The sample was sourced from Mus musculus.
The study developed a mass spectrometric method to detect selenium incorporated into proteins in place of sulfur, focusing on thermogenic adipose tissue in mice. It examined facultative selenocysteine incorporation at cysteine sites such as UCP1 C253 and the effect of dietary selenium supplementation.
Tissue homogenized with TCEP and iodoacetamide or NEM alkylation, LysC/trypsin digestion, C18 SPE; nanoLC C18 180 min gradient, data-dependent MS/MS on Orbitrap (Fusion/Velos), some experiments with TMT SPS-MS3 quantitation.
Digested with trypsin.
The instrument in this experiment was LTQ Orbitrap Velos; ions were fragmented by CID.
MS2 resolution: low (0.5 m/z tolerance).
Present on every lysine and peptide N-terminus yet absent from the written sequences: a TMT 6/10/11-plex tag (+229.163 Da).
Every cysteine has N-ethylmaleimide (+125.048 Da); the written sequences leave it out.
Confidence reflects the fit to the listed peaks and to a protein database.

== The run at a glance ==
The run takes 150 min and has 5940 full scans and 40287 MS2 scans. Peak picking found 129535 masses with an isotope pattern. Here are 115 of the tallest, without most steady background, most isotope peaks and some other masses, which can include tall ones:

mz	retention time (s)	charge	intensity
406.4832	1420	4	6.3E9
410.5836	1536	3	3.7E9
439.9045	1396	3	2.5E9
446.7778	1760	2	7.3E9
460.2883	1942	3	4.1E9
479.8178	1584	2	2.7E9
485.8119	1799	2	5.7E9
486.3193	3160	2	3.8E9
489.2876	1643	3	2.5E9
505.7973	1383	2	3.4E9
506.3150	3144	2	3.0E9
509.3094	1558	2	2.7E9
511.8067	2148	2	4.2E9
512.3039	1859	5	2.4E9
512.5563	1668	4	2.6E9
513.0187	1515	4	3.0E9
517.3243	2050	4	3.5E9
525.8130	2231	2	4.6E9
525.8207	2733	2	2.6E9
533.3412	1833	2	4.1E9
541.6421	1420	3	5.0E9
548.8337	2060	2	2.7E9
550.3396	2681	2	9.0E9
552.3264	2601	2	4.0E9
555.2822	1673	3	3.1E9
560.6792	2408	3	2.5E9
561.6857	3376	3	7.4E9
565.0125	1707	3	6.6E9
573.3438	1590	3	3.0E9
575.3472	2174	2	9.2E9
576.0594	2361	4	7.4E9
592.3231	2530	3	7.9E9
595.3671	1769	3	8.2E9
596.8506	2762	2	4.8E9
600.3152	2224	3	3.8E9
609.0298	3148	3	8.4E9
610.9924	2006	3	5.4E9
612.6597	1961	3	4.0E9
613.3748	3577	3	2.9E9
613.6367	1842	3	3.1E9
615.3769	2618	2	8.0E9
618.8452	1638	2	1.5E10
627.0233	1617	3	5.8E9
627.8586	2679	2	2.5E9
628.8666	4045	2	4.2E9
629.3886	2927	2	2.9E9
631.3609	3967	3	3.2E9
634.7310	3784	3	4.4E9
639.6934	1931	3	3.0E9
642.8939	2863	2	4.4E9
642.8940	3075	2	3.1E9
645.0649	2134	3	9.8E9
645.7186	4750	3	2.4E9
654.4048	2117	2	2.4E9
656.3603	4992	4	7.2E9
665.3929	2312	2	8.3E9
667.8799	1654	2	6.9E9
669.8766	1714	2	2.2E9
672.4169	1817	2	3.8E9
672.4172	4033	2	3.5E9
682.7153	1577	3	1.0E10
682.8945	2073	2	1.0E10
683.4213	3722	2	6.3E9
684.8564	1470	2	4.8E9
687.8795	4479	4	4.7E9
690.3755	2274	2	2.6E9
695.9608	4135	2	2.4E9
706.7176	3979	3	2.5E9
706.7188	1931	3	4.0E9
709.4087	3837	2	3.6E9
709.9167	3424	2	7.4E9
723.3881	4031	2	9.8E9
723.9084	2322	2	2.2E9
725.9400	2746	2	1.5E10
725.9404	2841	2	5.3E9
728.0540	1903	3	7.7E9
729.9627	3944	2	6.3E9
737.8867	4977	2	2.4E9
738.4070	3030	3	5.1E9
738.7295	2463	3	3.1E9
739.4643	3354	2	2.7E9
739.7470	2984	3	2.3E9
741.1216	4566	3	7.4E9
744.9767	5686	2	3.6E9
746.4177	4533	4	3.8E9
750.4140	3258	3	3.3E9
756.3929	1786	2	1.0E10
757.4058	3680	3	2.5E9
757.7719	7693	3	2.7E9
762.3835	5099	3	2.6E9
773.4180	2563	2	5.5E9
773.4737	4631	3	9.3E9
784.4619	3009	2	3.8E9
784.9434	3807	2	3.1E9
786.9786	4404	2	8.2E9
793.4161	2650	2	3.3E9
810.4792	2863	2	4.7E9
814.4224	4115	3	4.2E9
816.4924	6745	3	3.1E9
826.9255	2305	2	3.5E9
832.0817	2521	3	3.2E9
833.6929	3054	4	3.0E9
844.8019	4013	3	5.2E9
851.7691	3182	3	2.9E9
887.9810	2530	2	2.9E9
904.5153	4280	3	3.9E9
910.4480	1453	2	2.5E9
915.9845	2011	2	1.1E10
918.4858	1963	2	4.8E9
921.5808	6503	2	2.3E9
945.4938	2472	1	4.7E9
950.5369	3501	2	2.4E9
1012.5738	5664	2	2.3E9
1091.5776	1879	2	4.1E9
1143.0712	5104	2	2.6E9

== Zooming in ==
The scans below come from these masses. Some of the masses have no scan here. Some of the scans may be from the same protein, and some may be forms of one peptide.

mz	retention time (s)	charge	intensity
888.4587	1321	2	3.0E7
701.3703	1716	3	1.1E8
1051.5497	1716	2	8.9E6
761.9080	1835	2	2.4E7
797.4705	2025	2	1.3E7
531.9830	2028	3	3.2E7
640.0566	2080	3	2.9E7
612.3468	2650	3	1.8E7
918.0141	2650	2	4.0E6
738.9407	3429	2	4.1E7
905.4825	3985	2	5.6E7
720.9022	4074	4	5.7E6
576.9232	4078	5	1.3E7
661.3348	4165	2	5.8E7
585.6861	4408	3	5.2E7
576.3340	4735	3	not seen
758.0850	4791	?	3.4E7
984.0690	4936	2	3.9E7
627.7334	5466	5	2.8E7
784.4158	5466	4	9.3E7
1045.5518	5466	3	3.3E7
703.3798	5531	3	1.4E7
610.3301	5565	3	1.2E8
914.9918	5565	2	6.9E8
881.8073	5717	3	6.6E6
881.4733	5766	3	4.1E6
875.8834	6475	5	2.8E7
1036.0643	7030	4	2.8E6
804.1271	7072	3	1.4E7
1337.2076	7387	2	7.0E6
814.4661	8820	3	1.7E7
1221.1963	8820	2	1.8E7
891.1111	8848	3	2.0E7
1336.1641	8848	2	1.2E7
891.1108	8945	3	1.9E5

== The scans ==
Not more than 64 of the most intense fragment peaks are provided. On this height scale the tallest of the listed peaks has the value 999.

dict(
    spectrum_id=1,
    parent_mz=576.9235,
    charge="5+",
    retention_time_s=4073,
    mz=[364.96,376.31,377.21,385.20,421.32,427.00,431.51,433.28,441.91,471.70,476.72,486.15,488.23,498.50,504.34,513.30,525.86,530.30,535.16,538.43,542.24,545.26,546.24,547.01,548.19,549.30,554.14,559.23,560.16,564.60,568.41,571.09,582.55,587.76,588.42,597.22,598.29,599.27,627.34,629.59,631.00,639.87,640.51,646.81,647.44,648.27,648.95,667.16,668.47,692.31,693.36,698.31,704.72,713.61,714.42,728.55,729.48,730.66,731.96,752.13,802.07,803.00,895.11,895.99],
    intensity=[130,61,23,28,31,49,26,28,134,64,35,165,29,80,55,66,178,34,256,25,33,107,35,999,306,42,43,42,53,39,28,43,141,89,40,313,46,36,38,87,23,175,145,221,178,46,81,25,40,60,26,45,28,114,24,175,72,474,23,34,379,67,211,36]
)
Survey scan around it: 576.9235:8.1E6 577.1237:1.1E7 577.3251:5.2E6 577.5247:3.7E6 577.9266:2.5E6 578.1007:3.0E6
ID: EEGFPIRPHYFWPLLAGHQK, confident
Fragment annotation:
547.01: y8++
730.66: y16+++
802.07: b11++
597.22: b12+++
535.16: b11+++
646.81: b9++
895.11: b12++
639.87: y9++
728.55: b10++ or b16+++
486.15: b10+++ or y2-H2O
441.91: y6++
713.61: y10++
545.26: b3
629.59: b13+++
498.50: y7++
376.31: y1
692.31: b4
504.34: y2
546.24: b3 M+1
488.23: b2
693.36: b4 M+1

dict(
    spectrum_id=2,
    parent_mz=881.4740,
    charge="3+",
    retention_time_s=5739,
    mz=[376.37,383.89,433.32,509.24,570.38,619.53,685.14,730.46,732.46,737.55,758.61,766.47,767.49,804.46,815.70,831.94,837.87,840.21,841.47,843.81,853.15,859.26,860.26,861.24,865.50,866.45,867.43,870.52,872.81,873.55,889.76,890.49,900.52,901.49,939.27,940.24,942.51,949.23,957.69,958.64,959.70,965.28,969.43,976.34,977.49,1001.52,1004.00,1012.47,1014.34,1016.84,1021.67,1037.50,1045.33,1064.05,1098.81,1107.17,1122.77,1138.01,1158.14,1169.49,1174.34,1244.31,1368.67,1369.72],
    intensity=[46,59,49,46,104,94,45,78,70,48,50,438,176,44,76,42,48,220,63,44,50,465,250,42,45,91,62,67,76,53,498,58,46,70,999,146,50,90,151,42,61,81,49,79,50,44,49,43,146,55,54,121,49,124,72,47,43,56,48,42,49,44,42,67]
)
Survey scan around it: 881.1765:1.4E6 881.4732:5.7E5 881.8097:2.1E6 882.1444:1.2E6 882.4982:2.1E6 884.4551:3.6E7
ID: QNLYDLDEDDDIVVPVPPK, likely
Fragment annotation:
939.27: b14++
889.76: b13++
766.47: y5
840.21: b12++
767.49: y5 M+1
1037.50: b16++
570.38: y3
730.46: b4-H2O
890.49: y14++
376.37: y1
865.50: y6

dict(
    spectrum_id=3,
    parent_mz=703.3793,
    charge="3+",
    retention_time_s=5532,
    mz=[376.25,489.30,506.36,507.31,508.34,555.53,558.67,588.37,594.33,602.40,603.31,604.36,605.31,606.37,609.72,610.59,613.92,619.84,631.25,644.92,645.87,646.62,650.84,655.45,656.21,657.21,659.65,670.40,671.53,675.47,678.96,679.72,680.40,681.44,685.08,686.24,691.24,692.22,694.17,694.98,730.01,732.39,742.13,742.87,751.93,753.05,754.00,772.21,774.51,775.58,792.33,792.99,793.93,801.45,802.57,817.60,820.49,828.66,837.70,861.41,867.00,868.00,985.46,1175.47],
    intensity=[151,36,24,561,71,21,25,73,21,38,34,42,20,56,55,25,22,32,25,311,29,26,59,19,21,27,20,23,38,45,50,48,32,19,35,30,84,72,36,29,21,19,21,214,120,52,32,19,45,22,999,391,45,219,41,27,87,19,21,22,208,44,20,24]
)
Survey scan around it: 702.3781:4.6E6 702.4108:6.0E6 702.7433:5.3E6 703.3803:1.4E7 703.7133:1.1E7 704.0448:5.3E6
ID: AGDME[+14.0157]NAENILTVMK, possible; AGDMENAE[+14.0157]NILTVMK, unlikely
Fragment annotation for the leading candidate:
792.33: b13-H2O++
507.31: y2
644.92: b10++
801.45: b13++
742.87: b12-H2O++
867.00: b14++ or y13-H2O++
376.25: y1
751.93: b12++
820.49: y5
508.34: y2 M+1
606.37: y3
604.36: b4
489.30: y2-H2O
1175.47: b9
861.41: b6
605.31: b4 M+1

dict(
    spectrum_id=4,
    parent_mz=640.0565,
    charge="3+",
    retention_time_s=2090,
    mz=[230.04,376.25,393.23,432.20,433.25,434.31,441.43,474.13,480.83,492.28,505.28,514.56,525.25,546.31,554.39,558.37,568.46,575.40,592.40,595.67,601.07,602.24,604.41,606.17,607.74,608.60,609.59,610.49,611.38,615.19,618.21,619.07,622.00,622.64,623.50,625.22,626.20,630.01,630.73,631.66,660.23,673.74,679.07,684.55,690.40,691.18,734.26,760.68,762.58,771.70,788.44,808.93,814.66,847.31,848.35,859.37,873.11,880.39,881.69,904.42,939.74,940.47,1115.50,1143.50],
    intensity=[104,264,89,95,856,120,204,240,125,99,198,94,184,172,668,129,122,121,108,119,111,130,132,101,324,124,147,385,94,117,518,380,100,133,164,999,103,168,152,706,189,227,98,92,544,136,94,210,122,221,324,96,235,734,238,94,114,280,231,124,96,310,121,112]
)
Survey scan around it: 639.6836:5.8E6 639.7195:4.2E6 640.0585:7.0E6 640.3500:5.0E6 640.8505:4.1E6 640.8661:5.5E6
ID: no reliable match

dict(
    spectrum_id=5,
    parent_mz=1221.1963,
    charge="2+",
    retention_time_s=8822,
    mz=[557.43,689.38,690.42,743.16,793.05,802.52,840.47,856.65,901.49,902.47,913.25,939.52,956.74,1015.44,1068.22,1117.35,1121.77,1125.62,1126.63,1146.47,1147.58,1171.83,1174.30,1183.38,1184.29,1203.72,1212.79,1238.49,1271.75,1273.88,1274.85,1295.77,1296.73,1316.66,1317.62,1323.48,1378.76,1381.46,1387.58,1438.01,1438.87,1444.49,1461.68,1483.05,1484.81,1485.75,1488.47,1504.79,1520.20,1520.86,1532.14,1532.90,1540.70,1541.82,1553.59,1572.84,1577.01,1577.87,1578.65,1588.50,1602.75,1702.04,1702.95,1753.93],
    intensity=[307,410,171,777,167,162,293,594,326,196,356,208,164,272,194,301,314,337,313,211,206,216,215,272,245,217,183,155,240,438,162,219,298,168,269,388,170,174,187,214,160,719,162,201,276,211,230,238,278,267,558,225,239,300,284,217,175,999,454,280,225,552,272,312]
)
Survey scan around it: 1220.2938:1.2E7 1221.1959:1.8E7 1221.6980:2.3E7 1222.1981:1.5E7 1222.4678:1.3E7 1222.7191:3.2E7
ID: VASSDLVNMGISVVSYTLK, confident
Fragment annotation:
689.38: b5
1125.62: y8
901.49: b7
840.47: y5
1484.81: b13-H2O
1015.44: b8
1540.70: y12
1295.77: y10
1203.72: b10
1146.47: b9
939.52: y6
902.47: b7 M+1
690.42: b5 M+1
1316.66: b11
802.52: b6
1238.49: y9

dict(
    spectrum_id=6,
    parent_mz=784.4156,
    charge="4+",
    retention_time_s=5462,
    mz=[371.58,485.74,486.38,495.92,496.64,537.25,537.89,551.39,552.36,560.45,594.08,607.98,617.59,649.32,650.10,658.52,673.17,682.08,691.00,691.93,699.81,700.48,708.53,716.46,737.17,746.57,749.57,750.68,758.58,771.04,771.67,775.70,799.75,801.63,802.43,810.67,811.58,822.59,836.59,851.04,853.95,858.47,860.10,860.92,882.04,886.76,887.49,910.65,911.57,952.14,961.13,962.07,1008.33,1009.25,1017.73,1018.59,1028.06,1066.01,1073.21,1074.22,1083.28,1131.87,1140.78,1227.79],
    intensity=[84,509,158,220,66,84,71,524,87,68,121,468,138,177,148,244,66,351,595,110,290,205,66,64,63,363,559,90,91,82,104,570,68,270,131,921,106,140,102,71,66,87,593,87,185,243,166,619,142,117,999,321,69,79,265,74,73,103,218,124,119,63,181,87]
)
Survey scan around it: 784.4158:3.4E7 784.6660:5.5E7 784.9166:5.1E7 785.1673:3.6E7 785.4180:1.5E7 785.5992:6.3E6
ID: IFHDLDMLTTVQEENEPVIYNRAR with an M+2 precursor, probable
Fragment annotation:
551.39: b7++
485.74: b6++
607.98: b8++
658.52: b9++
1073.21: b16++ or y18-H2O++
882.04: y22+++
822.59: b12++
758.58: b11++
1227.79: b19++

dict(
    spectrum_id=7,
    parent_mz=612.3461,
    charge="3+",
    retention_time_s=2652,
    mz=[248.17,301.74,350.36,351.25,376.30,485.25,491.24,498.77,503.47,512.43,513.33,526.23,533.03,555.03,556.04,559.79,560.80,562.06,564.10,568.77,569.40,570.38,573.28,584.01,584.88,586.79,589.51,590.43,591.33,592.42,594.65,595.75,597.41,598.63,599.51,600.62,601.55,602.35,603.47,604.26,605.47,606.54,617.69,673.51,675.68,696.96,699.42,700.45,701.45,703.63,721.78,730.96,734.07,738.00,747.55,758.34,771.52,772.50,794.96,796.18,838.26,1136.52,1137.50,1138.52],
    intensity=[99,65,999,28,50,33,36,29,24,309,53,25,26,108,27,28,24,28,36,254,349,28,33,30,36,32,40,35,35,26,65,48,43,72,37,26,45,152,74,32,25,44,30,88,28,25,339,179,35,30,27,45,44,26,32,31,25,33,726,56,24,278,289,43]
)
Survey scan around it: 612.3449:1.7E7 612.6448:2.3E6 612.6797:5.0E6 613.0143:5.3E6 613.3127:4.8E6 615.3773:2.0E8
ID: HCVTLDLPPEK, confident
Fragment annotation:
350.36: y4++
699.42: y4
512.43: b6++
1136.52: b7
568.77: b7++
700.45: y4 M+1
602.35: y3
603.47: y3 M+1
376.30: y1

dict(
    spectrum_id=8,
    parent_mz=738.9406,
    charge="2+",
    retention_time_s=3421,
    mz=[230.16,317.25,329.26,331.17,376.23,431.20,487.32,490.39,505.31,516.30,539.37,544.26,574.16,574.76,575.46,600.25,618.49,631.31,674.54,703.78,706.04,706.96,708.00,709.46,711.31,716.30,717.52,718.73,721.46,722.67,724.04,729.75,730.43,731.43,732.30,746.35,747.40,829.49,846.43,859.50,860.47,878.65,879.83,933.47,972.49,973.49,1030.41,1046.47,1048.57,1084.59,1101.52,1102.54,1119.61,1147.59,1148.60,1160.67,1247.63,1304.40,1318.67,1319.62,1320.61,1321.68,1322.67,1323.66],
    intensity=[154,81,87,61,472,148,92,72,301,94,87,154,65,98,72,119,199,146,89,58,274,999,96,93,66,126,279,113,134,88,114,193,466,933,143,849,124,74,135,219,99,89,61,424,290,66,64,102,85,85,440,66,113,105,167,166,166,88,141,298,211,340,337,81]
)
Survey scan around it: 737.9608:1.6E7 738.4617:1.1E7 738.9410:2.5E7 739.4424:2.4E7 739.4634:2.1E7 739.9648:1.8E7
ID: SNLSDLLEK, confident
Fragment annotation:
731.43: y4
746.35: b5
376.23: y1
1101.52: b8
933.47: y6
505.31: y2
972.49: b7
859.50: b6
618.49: y3
729.75: precursor-H2O++
1160.67: y8
544.26: b3
431.20: b2
631.31: b4
732.30: y4 M+1
846.43: y5
747.40: b5 M+1
600.25: y3-H2O
1046.47: y7
860.47: b6 M+1
516.30: a3
487.32: y2-H2O
1084.59: b8-NH3
317.25: b1
829.49: y5-NH3
973.49: b7 M+1
1102.54: b8 M+1

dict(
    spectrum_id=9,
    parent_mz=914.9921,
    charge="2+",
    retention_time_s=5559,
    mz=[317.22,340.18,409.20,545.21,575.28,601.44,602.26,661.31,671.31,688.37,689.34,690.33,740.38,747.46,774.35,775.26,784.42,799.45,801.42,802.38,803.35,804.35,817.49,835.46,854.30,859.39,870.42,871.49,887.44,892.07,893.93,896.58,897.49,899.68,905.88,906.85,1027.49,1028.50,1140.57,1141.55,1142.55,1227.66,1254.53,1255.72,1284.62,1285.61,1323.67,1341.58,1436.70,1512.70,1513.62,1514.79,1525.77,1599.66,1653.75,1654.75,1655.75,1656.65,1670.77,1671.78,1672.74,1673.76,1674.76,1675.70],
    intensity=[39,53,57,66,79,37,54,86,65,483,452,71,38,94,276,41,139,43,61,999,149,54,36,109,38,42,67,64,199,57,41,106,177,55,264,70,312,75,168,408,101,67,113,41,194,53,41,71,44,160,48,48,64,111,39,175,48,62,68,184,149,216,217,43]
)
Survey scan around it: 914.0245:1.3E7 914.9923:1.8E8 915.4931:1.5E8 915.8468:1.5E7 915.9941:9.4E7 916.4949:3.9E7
ID: SCGSLLPELSLAER, confident
Fragment annotation:
802.38: b5
688.37: y6
1141.55: b8
1027.49: y9
774.35: a5
905.88: precursor-H2O++
887.44: a6
1284.62: y12
897.49: b6-H2O or y8-NH3
1654.75: b13
1140.57: y10
1512.70: y13
803.35: b5 M+1
784.42: b5-H2O
1254.53: b9
1142.55: b8 M+1
661.31: a4
575.28: y5
1028.50: y9 M+1
1341.58: b10
1227.66: y11
545.21: b2
1525.77: b12
409.20: y7++
602.26: b3
1285.61: y12 M+1
1513.62: y13 M+1
1655.75: b13 M+1
1436.70: b11-H2O
799.45: y7-H2O
1255.72: b9 M+1
1323.67: b10-H2O
317.22: b1
817.49: y7

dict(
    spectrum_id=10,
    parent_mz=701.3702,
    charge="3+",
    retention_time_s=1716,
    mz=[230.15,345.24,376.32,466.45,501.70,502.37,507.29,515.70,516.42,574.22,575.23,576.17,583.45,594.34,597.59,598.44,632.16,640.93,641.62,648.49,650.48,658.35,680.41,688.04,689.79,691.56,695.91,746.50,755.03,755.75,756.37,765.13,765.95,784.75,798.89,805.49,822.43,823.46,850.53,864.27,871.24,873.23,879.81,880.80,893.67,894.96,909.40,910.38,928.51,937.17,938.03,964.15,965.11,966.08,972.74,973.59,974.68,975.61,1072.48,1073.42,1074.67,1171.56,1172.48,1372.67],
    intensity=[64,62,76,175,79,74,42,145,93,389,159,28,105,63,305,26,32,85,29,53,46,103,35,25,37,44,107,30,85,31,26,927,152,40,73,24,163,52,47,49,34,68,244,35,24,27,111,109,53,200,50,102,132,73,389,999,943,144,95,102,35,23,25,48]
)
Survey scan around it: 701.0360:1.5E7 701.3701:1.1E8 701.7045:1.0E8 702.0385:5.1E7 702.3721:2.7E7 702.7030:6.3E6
ID: DNDKVYSCSMK, confident
Fragment annotation:
765.13: y8++
574.22: b3
597.59: b6++
879.81: y10++
466.45: b4++
822.43: y4
575.23: b3 M+1
515.70: b5++
909.40: y5
1072.48: y6
640.93: b7++
755.03: b8++
376.32: y1
594.34: y3
345.24: b1
823.46: y4 M+1
507.29: y2
1171.56: y7

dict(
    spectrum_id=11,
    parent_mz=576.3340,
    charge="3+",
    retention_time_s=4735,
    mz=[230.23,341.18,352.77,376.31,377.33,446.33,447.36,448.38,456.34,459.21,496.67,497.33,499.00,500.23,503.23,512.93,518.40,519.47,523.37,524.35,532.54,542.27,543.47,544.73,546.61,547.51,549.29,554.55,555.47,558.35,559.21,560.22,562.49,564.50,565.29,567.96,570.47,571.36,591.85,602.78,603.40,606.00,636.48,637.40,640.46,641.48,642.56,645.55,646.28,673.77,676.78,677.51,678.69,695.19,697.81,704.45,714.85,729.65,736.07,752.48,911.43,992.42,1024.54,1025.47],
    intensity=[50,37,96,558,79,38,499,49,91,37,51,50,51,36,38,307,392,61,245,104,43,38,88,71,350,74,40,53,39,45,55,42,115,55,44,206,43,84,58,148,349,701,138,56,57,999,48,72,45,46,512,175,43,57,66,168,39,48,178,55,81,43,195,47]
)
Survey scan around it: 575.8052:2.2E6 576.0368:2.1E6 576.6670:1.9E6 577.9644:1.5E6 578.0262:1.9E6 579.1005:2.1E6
ID: AFGEDSVGVIFK, confident
Fragment annotation:
376.31: y1
676.78: b11++
546.61: b9++
523.37: y2
602.78: b10++ or y9-H2O++
636.48: y3
524.35: y2 M+1
377.33: y1 M+1
640.46: y10++
637.40: y3 M+1
992.42: b8
446.33: y6++

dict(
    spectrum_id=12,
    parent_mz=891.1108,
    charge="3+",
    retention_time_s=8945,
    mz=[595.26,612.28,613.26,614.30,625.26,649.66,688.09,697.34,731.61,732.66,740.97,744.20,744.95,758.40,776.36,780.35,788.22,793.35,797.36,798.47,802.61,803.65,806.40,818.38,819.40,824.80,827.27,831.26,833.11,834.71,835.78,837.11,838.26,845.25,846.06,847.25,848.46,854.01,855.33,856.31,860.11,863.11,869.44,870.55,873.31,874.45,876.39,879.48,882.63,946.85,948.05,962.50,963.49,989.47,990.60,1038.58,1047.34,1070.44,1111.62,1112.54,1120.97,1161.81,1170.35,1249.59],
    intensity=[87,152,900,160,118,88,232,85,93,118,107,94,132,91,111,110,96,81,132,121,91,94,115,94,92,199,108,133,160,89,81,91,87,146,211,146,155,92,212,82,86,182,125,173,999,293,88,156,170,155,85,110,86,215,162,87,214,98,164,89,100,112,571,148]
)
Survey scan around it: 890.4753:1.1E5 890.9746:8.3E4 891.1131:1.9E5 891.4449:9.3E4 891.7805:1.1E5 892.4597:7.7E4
ID: LCDFGVSGQLIDSMANSFVGTR, possible
Fragment annotation:
1170.35: b19++
989.47: b6
990.60: b6 M+1
780.35: y7

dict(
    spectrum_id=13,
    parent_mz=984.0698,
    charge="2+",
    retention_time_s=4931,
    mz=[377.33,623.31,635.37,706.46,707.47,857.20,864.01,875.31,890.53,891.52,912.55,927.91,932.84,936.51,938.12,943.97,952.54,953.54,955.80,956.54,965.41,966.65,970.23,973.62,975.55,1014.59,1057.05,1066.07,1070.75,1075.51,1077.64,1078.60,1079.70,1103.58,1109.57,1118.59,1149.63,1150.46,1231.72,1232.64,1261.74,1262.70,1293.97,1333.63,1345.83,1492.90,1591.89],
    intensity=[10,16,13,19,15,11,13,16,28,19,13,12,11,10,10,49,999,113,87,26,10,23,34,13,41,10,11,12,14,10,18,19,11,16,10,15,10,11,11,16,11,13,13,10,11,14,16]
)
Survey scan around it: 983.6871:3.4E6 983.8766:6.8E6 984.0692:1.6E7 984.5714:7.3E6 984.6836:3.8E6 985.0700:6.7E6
ID: M[+15.9949]VFINNIALAQMK, probable
Fragment annotation:
890.53: y6
891.52: y6 M+1
706.46: y4
1077.64: b7
1591.89: b12
1261.74: b9

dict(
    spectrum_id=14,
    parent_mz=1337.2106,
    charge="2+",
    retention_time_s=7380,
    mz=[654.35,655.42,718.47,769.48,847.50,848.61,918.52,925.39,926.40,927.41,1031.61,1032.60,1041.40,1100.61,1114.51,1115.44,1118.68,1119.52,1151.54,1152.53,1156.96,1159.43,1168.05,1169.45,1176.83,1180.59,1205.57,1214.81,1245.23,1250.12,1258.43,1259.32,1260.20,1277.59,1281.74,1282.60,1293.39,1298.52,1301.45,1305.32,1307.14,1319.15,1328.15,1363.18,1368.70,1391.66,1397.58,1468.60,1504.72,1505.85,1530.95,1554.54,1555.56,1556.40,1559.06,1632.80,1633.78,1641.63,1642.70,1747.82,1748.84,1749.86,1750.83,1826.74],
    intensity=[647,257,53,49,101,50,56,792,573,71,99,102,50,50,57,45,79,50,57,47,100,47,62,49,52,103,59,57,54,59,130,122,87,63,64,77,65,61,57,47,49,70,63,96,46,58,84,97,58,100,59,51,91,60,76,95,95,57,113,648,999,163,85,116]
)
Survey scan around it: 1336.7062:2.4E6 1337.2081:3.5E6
ID: MKEALSSWLQDGVDGFQ[+0.9840]FR, likely; MKEALSSWLQ[+0.9840]DGVDGFQFR, unlikely; MKEALSSWLQDGVDGFQFR with an M+1 precursor, unlikely
Fragment annotation for the leading candidate:
1747.82: b11
1826.74: y16
1642.70: y14
847.50: b3
1156.96: y18++
1031.61: b5
1468.60: y12
1633.78: b10 M+1
1632.80: b10
1555.56: y13
1118.68: b6
1282.60: y11
1328.15: precursor-H2O++
1556.40: y13 M+1
1205.57: b7
1504.72: b9
1391.66: b8
1151.54: y10-H2O
918.52: b4
718.47: b2
1041.40: y9
1100.61: b6-H2O
848.61: b3 M+1
1119.52: b6 M+1
1169.45: y10

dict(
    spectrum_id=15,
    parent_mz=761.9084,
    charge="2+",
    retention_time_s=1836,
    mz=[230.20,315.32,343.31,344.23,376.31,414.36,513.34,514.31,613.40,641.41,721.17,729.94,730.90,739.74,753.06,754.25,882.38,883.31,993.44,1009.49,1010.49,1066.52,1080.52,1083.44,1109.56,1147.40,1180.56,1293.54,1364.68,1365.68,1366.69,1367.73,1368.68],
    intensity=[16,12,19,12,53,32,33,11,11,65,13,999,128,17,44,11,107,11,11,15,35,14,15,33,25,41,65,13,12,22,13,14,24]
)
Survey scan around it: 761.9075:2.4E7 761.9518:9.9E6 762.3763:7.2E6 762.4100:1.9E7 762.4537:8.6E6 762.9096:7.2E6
ID: NVCLM[+15.9949]TDK, probable
Fragment annotation:
376.31: y1
753.06: precursor-H2O++
1147.40: b7

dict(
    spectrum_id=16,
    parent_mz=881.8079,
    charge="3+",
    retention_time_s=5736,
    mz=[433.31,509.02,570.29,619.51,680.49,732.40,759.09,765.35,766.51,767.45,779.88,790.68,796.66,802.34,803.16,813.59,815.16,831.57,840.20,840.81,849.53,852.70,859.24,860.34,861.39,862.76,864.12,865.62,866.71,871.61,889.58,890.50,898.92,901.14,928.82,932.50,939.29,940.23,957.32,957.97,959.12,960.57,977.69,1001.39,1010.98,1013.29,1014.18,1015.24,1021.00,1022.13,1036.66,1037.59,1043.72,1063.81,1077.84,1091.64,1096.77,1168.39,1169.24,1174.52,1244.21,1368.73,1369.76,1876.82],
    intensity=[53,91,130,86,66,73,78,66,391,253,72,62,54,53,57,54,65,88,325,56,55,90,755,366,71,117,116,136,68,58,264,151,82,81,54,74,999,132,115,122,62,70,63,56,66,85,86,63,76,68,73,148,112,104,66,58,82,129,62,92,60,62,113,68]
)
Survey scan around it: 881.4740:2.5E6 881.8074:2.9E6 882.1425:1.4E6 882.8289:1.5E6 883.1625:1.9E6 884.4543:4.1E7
ID: QNLYDLDEDDDIVVPVPPK with an M+1 precursor, possible; QN[+0.9840]LYDLDEDDDIVVPVPPK, unlikely; Q[+0.9840]NLYDLDEDDDIVVPVPPK, unlikely
Fragment annotation for the leading candidate:
939.29: b14++
766.51: y5
840.20: b12++
889.58: b13++
767.45: y5 M+1
865.62: y6
570.29: y3
1876.82: b14
866.71: y6 M+1
1077.84: y8
1091.64: b7
433.31: y6++

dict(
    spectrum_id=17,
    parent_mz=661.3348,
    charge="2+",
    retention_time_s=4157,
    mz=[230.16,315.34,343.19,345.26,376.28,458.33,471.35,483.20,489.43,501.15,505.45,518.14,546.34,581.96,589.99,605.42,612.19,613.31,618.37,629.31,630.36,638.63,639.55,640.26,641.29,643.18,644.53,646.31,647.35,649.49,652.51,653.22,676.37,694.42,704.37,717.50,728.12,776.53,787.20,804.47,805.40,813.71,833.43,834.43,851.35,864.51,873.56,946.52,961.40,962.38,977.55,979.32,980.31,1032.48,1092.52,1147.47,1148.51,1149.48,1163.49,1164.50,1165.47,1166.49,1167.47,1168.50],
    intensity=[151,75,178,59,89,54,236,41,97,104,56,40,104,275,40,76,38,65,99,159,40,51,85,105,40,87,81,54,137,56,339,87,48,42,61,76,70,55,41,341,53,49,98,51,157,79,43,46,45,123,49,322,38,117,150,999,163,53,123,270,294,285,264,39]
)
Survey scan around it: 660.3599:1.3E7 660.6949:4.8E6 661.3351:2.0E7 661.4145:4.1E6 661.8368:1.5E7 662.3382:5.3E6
ID: LQWFCDR, probable
Fragment annotation:
1147.47: b6
804.47: b4
652.51: precursor-H2O++
979.32: y6
471.35: b2
343.19: b1
1148.51: b6 M+1
629.31: a3
851.35: y5
962.38: y6-NH3
1032.48: b5
640.26: b3-NH3
501.15: y3-NH3
315.34: a1
776.53: a4
805.40: b4 M+1
961.40: y6-H2O
641.29: b3-NH3 M+1
518.14: y3
980.31: y6 M+1

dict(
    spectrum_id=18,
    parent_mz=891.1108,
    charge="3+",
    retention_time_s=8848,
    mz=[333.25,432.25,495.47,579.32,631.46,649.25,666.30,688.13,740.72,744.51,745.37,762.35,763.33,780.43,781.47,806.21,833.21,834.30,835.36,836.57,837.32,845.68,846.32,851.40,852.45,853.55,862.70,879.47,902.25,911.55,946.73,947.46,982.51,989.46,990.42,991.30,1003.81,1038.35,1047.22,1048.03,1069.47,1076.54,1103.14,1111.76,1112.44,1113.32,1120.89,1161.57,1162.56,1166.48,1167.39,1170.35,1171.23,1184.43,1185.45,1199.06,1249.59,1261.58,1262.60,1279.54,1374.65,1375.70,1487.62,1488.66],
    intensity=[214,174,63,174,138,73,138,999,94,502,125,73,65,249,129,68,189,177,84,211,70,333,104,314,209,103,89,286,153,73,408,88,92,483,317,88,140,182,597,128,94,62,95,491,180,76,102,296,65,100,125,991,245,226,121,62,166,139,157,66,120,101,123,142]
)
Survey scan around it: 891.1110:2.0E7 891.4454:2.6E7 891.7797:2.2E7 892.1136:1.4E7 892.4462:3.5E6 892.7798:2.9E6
ID: LCDFGVSGQLIDSMANSFVGTR, confident
Fragment annotation:
688.13: b10++
1170.35: b19++
1047.22: b17++
744.51: b11++
1111.76: b18-H2O++
989.46: b6
946.73: b15++
845.68: b13++
990.42: b6 M+1
851.40: y8
780.43: y7
1184.43: y11
333.25: y3
836.57: b13-H2O++
852.45: y8 M+1
579.32: y5
432.25: y4
1249.59: b21++
1488.66: b11 M+1
1003.81: b16++
1261.58: b9
666.30: y6
781.47: y7 M+1
1487.62: b11
1185.45: y11 M+1
1374.65: b10
1120.89: b18++
1375.70: b10 M+1
1166.48: y11-H2O
1069.47: y10
982.51: y9
762.35: y7-H2O
1279.54: y12-H2O
495.47: b6++
1199.06: b20++
1076.54: b7

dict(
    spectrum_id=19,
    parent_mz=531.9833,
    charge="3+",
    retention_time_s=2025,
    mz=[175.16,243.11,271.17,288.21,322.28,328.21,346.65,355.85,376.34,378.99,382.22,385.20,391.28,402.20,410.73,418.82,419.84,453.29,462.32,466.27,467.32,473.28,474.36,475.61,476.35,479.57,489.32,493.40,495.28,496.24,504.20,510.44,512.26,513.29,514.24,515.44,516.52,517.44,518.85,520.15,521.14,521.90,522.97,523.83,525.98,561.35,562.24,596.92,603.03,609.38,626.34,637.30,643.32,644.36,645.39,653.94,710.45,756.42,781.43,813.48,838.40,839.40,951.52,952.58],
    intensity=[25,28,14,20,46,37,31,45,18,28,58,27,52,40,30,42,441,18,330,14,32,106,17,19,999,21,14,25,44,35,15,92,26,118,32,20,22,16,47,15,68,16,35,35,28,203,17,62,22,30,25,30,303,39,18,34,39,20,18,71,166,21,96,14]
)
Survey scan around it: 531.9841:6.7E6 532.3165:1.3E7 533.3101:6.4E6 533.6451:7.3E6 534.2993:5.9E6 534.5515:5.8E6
ID: HLETAGILGANIR, confident
Fragment annotation:
476.35: b7++
419.84: b6++
462.32: b2-H2O
643.32: y6
561.35: b9++
838.40: b6
513.29: y5-NH3
473.28: y4
951.52: b7
813.48: y8
596.92: b10++
391.28: b5++
322.28: y6++
402.20: y3
644.36: y6 M+1
653.94: b11++
514.24: y5-NH3 M+1
609.38: b3
385.20: y3-NH3
512.26: y5-H2O
175.16: y1
626.34: y6-NH3
493.40: y10++
839.40: b6 M+1
756.42: y7
781.43: b5
474.36: y4 M+1
952.58: b7 M+1

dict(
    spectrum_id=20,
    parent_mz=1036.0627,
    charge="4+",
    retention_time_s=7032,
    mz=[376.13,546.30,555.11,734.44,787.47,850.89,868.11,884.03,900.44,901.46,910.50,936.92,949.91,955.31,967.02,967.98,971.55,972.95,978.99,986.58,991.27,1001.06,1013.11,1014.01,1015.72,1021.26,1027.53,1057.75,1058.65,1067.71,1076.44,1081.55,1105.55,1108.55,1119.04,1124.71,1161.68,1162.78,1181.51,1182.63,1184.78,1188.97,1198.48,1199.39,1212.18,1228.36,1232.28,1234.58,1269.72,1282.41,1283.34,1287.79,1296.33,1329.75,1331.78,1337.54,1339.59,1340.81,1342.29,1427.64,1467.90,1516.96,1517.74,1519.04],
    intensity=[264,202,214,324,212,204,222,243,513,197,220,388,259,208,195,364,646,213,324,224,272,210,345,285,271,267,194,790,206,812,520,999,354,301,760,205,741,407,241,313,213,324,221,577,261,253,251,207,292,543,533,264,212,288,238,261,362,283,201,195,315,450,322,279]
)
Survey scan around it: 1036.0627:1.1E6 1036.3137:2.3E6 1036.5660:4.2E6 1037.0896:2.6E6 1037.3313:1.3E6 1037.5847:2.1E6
ID: SPCPSNPIQRPAYQGSNPISDIWAVHALQIVAK, confident
Fragment annotation:
1057.75: b26+++
1119.04: b28+++
1161.68: b29+++
971.55: y7
1199.39: b30+++
1282.41: b21++
1076.44: b17++
900.44: y6
1516.96: b25++
1339.59: b22++
1188.97: y20++
1467.90: b24++
1108.55: y8
376.13: y1
1232.28: b31+++
1181.51: b19++
986.58: y16-H2O++
787.47: y5
955.31: y24+++
1124.71: y19++
546.30: y3
901.46: y6 M+1

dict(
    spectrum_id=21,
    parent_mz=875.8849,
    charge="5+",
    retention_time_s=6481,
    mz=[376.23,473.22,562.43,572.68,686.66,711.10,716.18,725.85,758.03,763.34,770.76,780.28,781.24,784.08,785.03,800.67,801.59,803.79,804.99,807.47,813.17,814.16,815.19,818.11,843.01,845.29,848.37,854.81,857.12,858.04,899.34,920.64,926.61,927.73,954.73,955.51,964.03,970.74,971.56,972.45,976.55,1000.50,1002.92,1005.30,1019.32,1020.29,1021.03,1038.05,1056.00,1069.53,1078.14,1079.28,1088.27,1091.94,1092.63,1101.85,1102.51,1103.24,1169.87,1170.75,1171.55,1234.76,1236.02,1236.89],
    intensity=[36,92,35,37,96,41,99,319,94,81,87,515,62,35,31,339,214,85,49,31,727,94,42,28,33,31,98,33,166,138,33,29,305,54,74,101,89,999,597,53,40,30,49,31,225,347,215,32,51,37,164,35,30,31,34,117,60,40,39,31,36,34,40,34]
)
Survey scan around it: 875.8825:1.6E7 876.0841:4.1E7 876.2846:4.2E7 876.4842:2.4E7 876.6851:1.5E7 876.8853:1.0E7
ID: LWEAGKLDLDLPVQHYVPEFPEKEYEGEK, confident
Fragment annotation:
970.74: y12++
813.17: b17+++
1020.29: y13++
800.67: b10++
725.85: b15+++
926.61: y19+++
1019.32: b14++
857.12: b11++
1101.85: y14++
955.51: b13++
686.66: b8++
376.23: y1
562.43: y3

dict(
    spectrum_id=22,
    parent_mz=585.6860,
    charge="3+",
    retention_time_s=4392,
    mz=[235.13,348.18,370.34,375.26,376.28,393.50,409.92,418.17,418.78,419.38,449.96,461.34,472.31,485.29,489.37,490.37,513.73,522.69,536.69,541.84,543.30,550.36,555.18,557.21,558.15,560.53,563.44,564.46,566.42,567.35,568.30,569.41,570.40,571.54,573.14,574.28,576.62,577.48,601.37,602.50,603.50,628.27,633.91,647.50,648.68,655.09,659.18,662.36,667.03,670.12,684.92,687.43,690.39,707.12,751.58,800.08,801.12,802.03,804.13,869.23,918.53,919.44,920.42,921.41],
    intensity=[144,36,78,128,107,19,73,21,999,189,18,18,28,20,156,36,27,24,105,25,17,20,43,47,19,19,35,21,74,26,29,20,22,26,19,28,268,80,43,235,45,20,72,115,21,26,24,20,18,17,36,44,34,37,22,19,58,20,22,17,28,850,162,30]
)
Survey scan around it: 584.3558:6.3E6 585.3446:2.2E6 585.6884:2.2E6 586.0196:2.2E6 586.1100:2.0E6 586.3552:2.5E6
ID: LFWAGDPHLIK, confident
Fragment annotation:
418.78: y5++
919.44: b6
602.50: y3
920.42: b6 M+1
489.37: y2
376.28: y1
603.50: y3 M+1
690.39: b10++

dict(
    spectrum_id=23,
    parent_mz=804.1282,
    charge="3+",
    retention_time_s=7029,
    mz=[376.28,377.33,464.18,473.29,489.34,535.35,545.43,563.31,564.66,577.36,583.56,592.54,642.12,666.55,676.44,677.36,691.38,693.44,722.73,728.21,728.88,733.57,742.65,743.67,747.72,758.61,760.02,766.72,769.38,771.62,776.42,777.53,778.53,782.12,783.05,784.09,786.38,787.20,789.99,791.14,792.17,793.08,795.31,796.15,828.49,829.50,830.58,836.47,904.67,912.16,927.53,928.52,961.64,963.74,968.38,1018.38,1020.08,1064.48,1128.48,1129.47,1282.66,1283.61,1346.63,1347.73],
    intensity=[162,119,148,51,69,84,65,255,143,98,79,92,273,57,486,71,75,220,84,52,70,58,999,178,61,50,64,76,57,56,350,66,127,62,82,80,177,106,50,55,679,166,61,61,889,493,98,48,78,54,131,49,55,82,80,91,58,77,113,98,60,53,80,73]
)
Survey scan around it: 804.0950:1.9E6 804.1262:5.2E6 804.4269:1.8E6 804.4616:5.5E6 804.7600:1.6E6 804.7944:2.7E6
ID: GICNLLNTYHVPELIK, confident
Fragment annotation:
742.65: b10++
828.49: y5
792.17: b11++
829.50: y5 M+1
376.28: y1
927.53: y6
778.53: y11++
592.54: b8++
1018.38: b15++
783.05: b11-H2O++
1346.63: b9
968.38: b6
1347.73: b9 M+1
489.34: y2
961.64: b14++
928.52: y6 M+1

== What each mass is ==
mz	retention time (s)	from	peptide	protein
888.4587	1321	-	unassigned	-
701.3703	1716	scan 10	DNDKVYSCSMK	Lrpprc
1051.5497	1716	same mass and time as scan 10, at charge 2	DNDKVYSCSMK	Lrpprc
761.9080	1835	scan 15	NVCLM[+15.9949]TDK	Adhfe1
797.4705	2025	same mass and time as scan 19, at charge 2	HLETAGILGANIR	Adhfe1
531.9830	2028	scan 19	HLETAGILGANIR	Adhfe1
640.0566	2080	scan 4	unassigned	-
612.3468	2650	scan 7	HCVTLDLPPEK	Lrpprc
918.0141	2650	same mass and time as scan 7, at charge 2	HCVTLDLPPEK	Lrpprc
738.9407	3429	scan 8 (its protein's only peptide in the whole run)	SNLSDLLEK	Poglut2 (rests on one peptide)
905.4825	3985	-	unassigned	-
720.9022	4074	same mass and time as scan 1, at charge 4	EEGFPIRPHYFWPLLAGHQK	Lrpprc
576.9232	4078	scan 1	EEGFPIRPHYFWPLLAGHQK	Lrpprc
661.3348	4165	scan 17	LQWFCDR	Lrpprc
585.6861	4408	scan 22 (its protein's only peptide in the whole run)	LFWAGDPHLIK	Nbas (rests on one peptide)
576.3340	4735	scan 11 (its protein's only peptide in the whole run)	AFGEDSVGVIFK	Pik3cb (rests on one peptide)
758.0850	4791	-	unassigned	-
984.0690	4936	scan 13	M[+15.9949]VFINNIALAQMK	Lrpprc
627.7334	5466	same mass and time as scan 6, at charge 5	IFHDLDMLTTVQEENEPVIYNRAR with an M+2 precursor	Lactb
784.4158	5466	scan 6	IFHDLDMLTTVQEENEPVIYNRAR with an M+2 precursor	Lactb
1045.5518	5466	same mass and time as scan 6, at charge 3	IFHDLDMLTTVQEENEPVIYNRAR with an M+2 precursor	Lactb
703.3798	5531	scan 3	AGDME[+14.0157]NAENILTVMK (site uncertain)	Lrpprc
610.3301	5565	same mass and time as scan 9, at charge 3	SCGSLLPELSLAER	Lrpprc
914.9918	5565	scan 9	SCGSLLPELSLAER	Lrpprc
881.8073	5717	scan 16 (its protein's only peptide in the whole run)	QNLYDLDEDDDIVVPVPPK with an M+1 precursor (uncertain)	Poldip3 (rests on one peptide)
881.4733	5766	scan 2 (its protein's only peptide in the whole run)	QNLYDLDEDDDIVVPVPPK (uncertain)	Poldip3, if the peptide is right (rests on one peptide)
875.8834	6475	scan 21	LWEAGKLDLDLPVQHYVPEFPEKEYEGEK	Lactb
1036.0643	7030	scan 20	SPCPSNPIQRPAYQGSNPISDIWAVHALQIVAK	Adhfe1
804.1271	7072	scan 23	GICNLLNTYHVPELIK	Lrpprc
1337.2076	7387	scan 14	MKEALSSWLQDGVDGFQ[+0.9840]FR (uncertain)	Slc3a2
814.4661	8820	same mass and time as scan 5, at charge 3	VASSDLVNMGISVVSYTLK	Flot1
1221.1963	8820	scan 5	VASSDLVNMGISVVSYTLK	Flot1
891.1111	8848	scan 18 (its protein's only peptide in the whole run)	LCDFGVSGQLIDSMANSFVGTR	Map2k1 (or a close relative) (rests on one peptide)
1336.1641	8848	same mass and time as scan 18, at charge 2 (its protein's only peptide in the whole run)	LCDFGVSGQLIDSMANSFVGTR	Map2k1 (or a close relative) (rests on one peptide)
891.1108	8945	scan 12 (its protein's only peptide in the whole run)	LCDFGVSGQLIDSMANSFVGTR (uncertain)	Map2k1 (or a close relative), if the peptide is right (rests on one peptide)

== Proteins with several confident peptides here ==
- Scans 1, 3, 7, 9, 10, 13, 17 and 23: 8 peptides of Leucine-rich PPR motif-containing protein, mitochondrial (Lrpprc, Q6PB66). These scans cover residues 128-141, 244-258, 378-388, 431-450, 624-639, 922-928, 1175-1187 and 1314-1324 of its 1392 residues.
- Scans 6 and 21: 2 peptides of Serine beta-lactamase-like protein LACTB, mitochondrial (Lactb, Q9EP89). These scans cover residues 175-203 and 354-377 of its 551 residues.
- Scans 15, 19 and 20: 3 peptides of Hydroxyacid-oxoacid transhydrogenase, mitochondrial (Adhfe1, Q8R0N6). These scans cover residues 73-80, 258-290 and 378-390 of its 465 residues.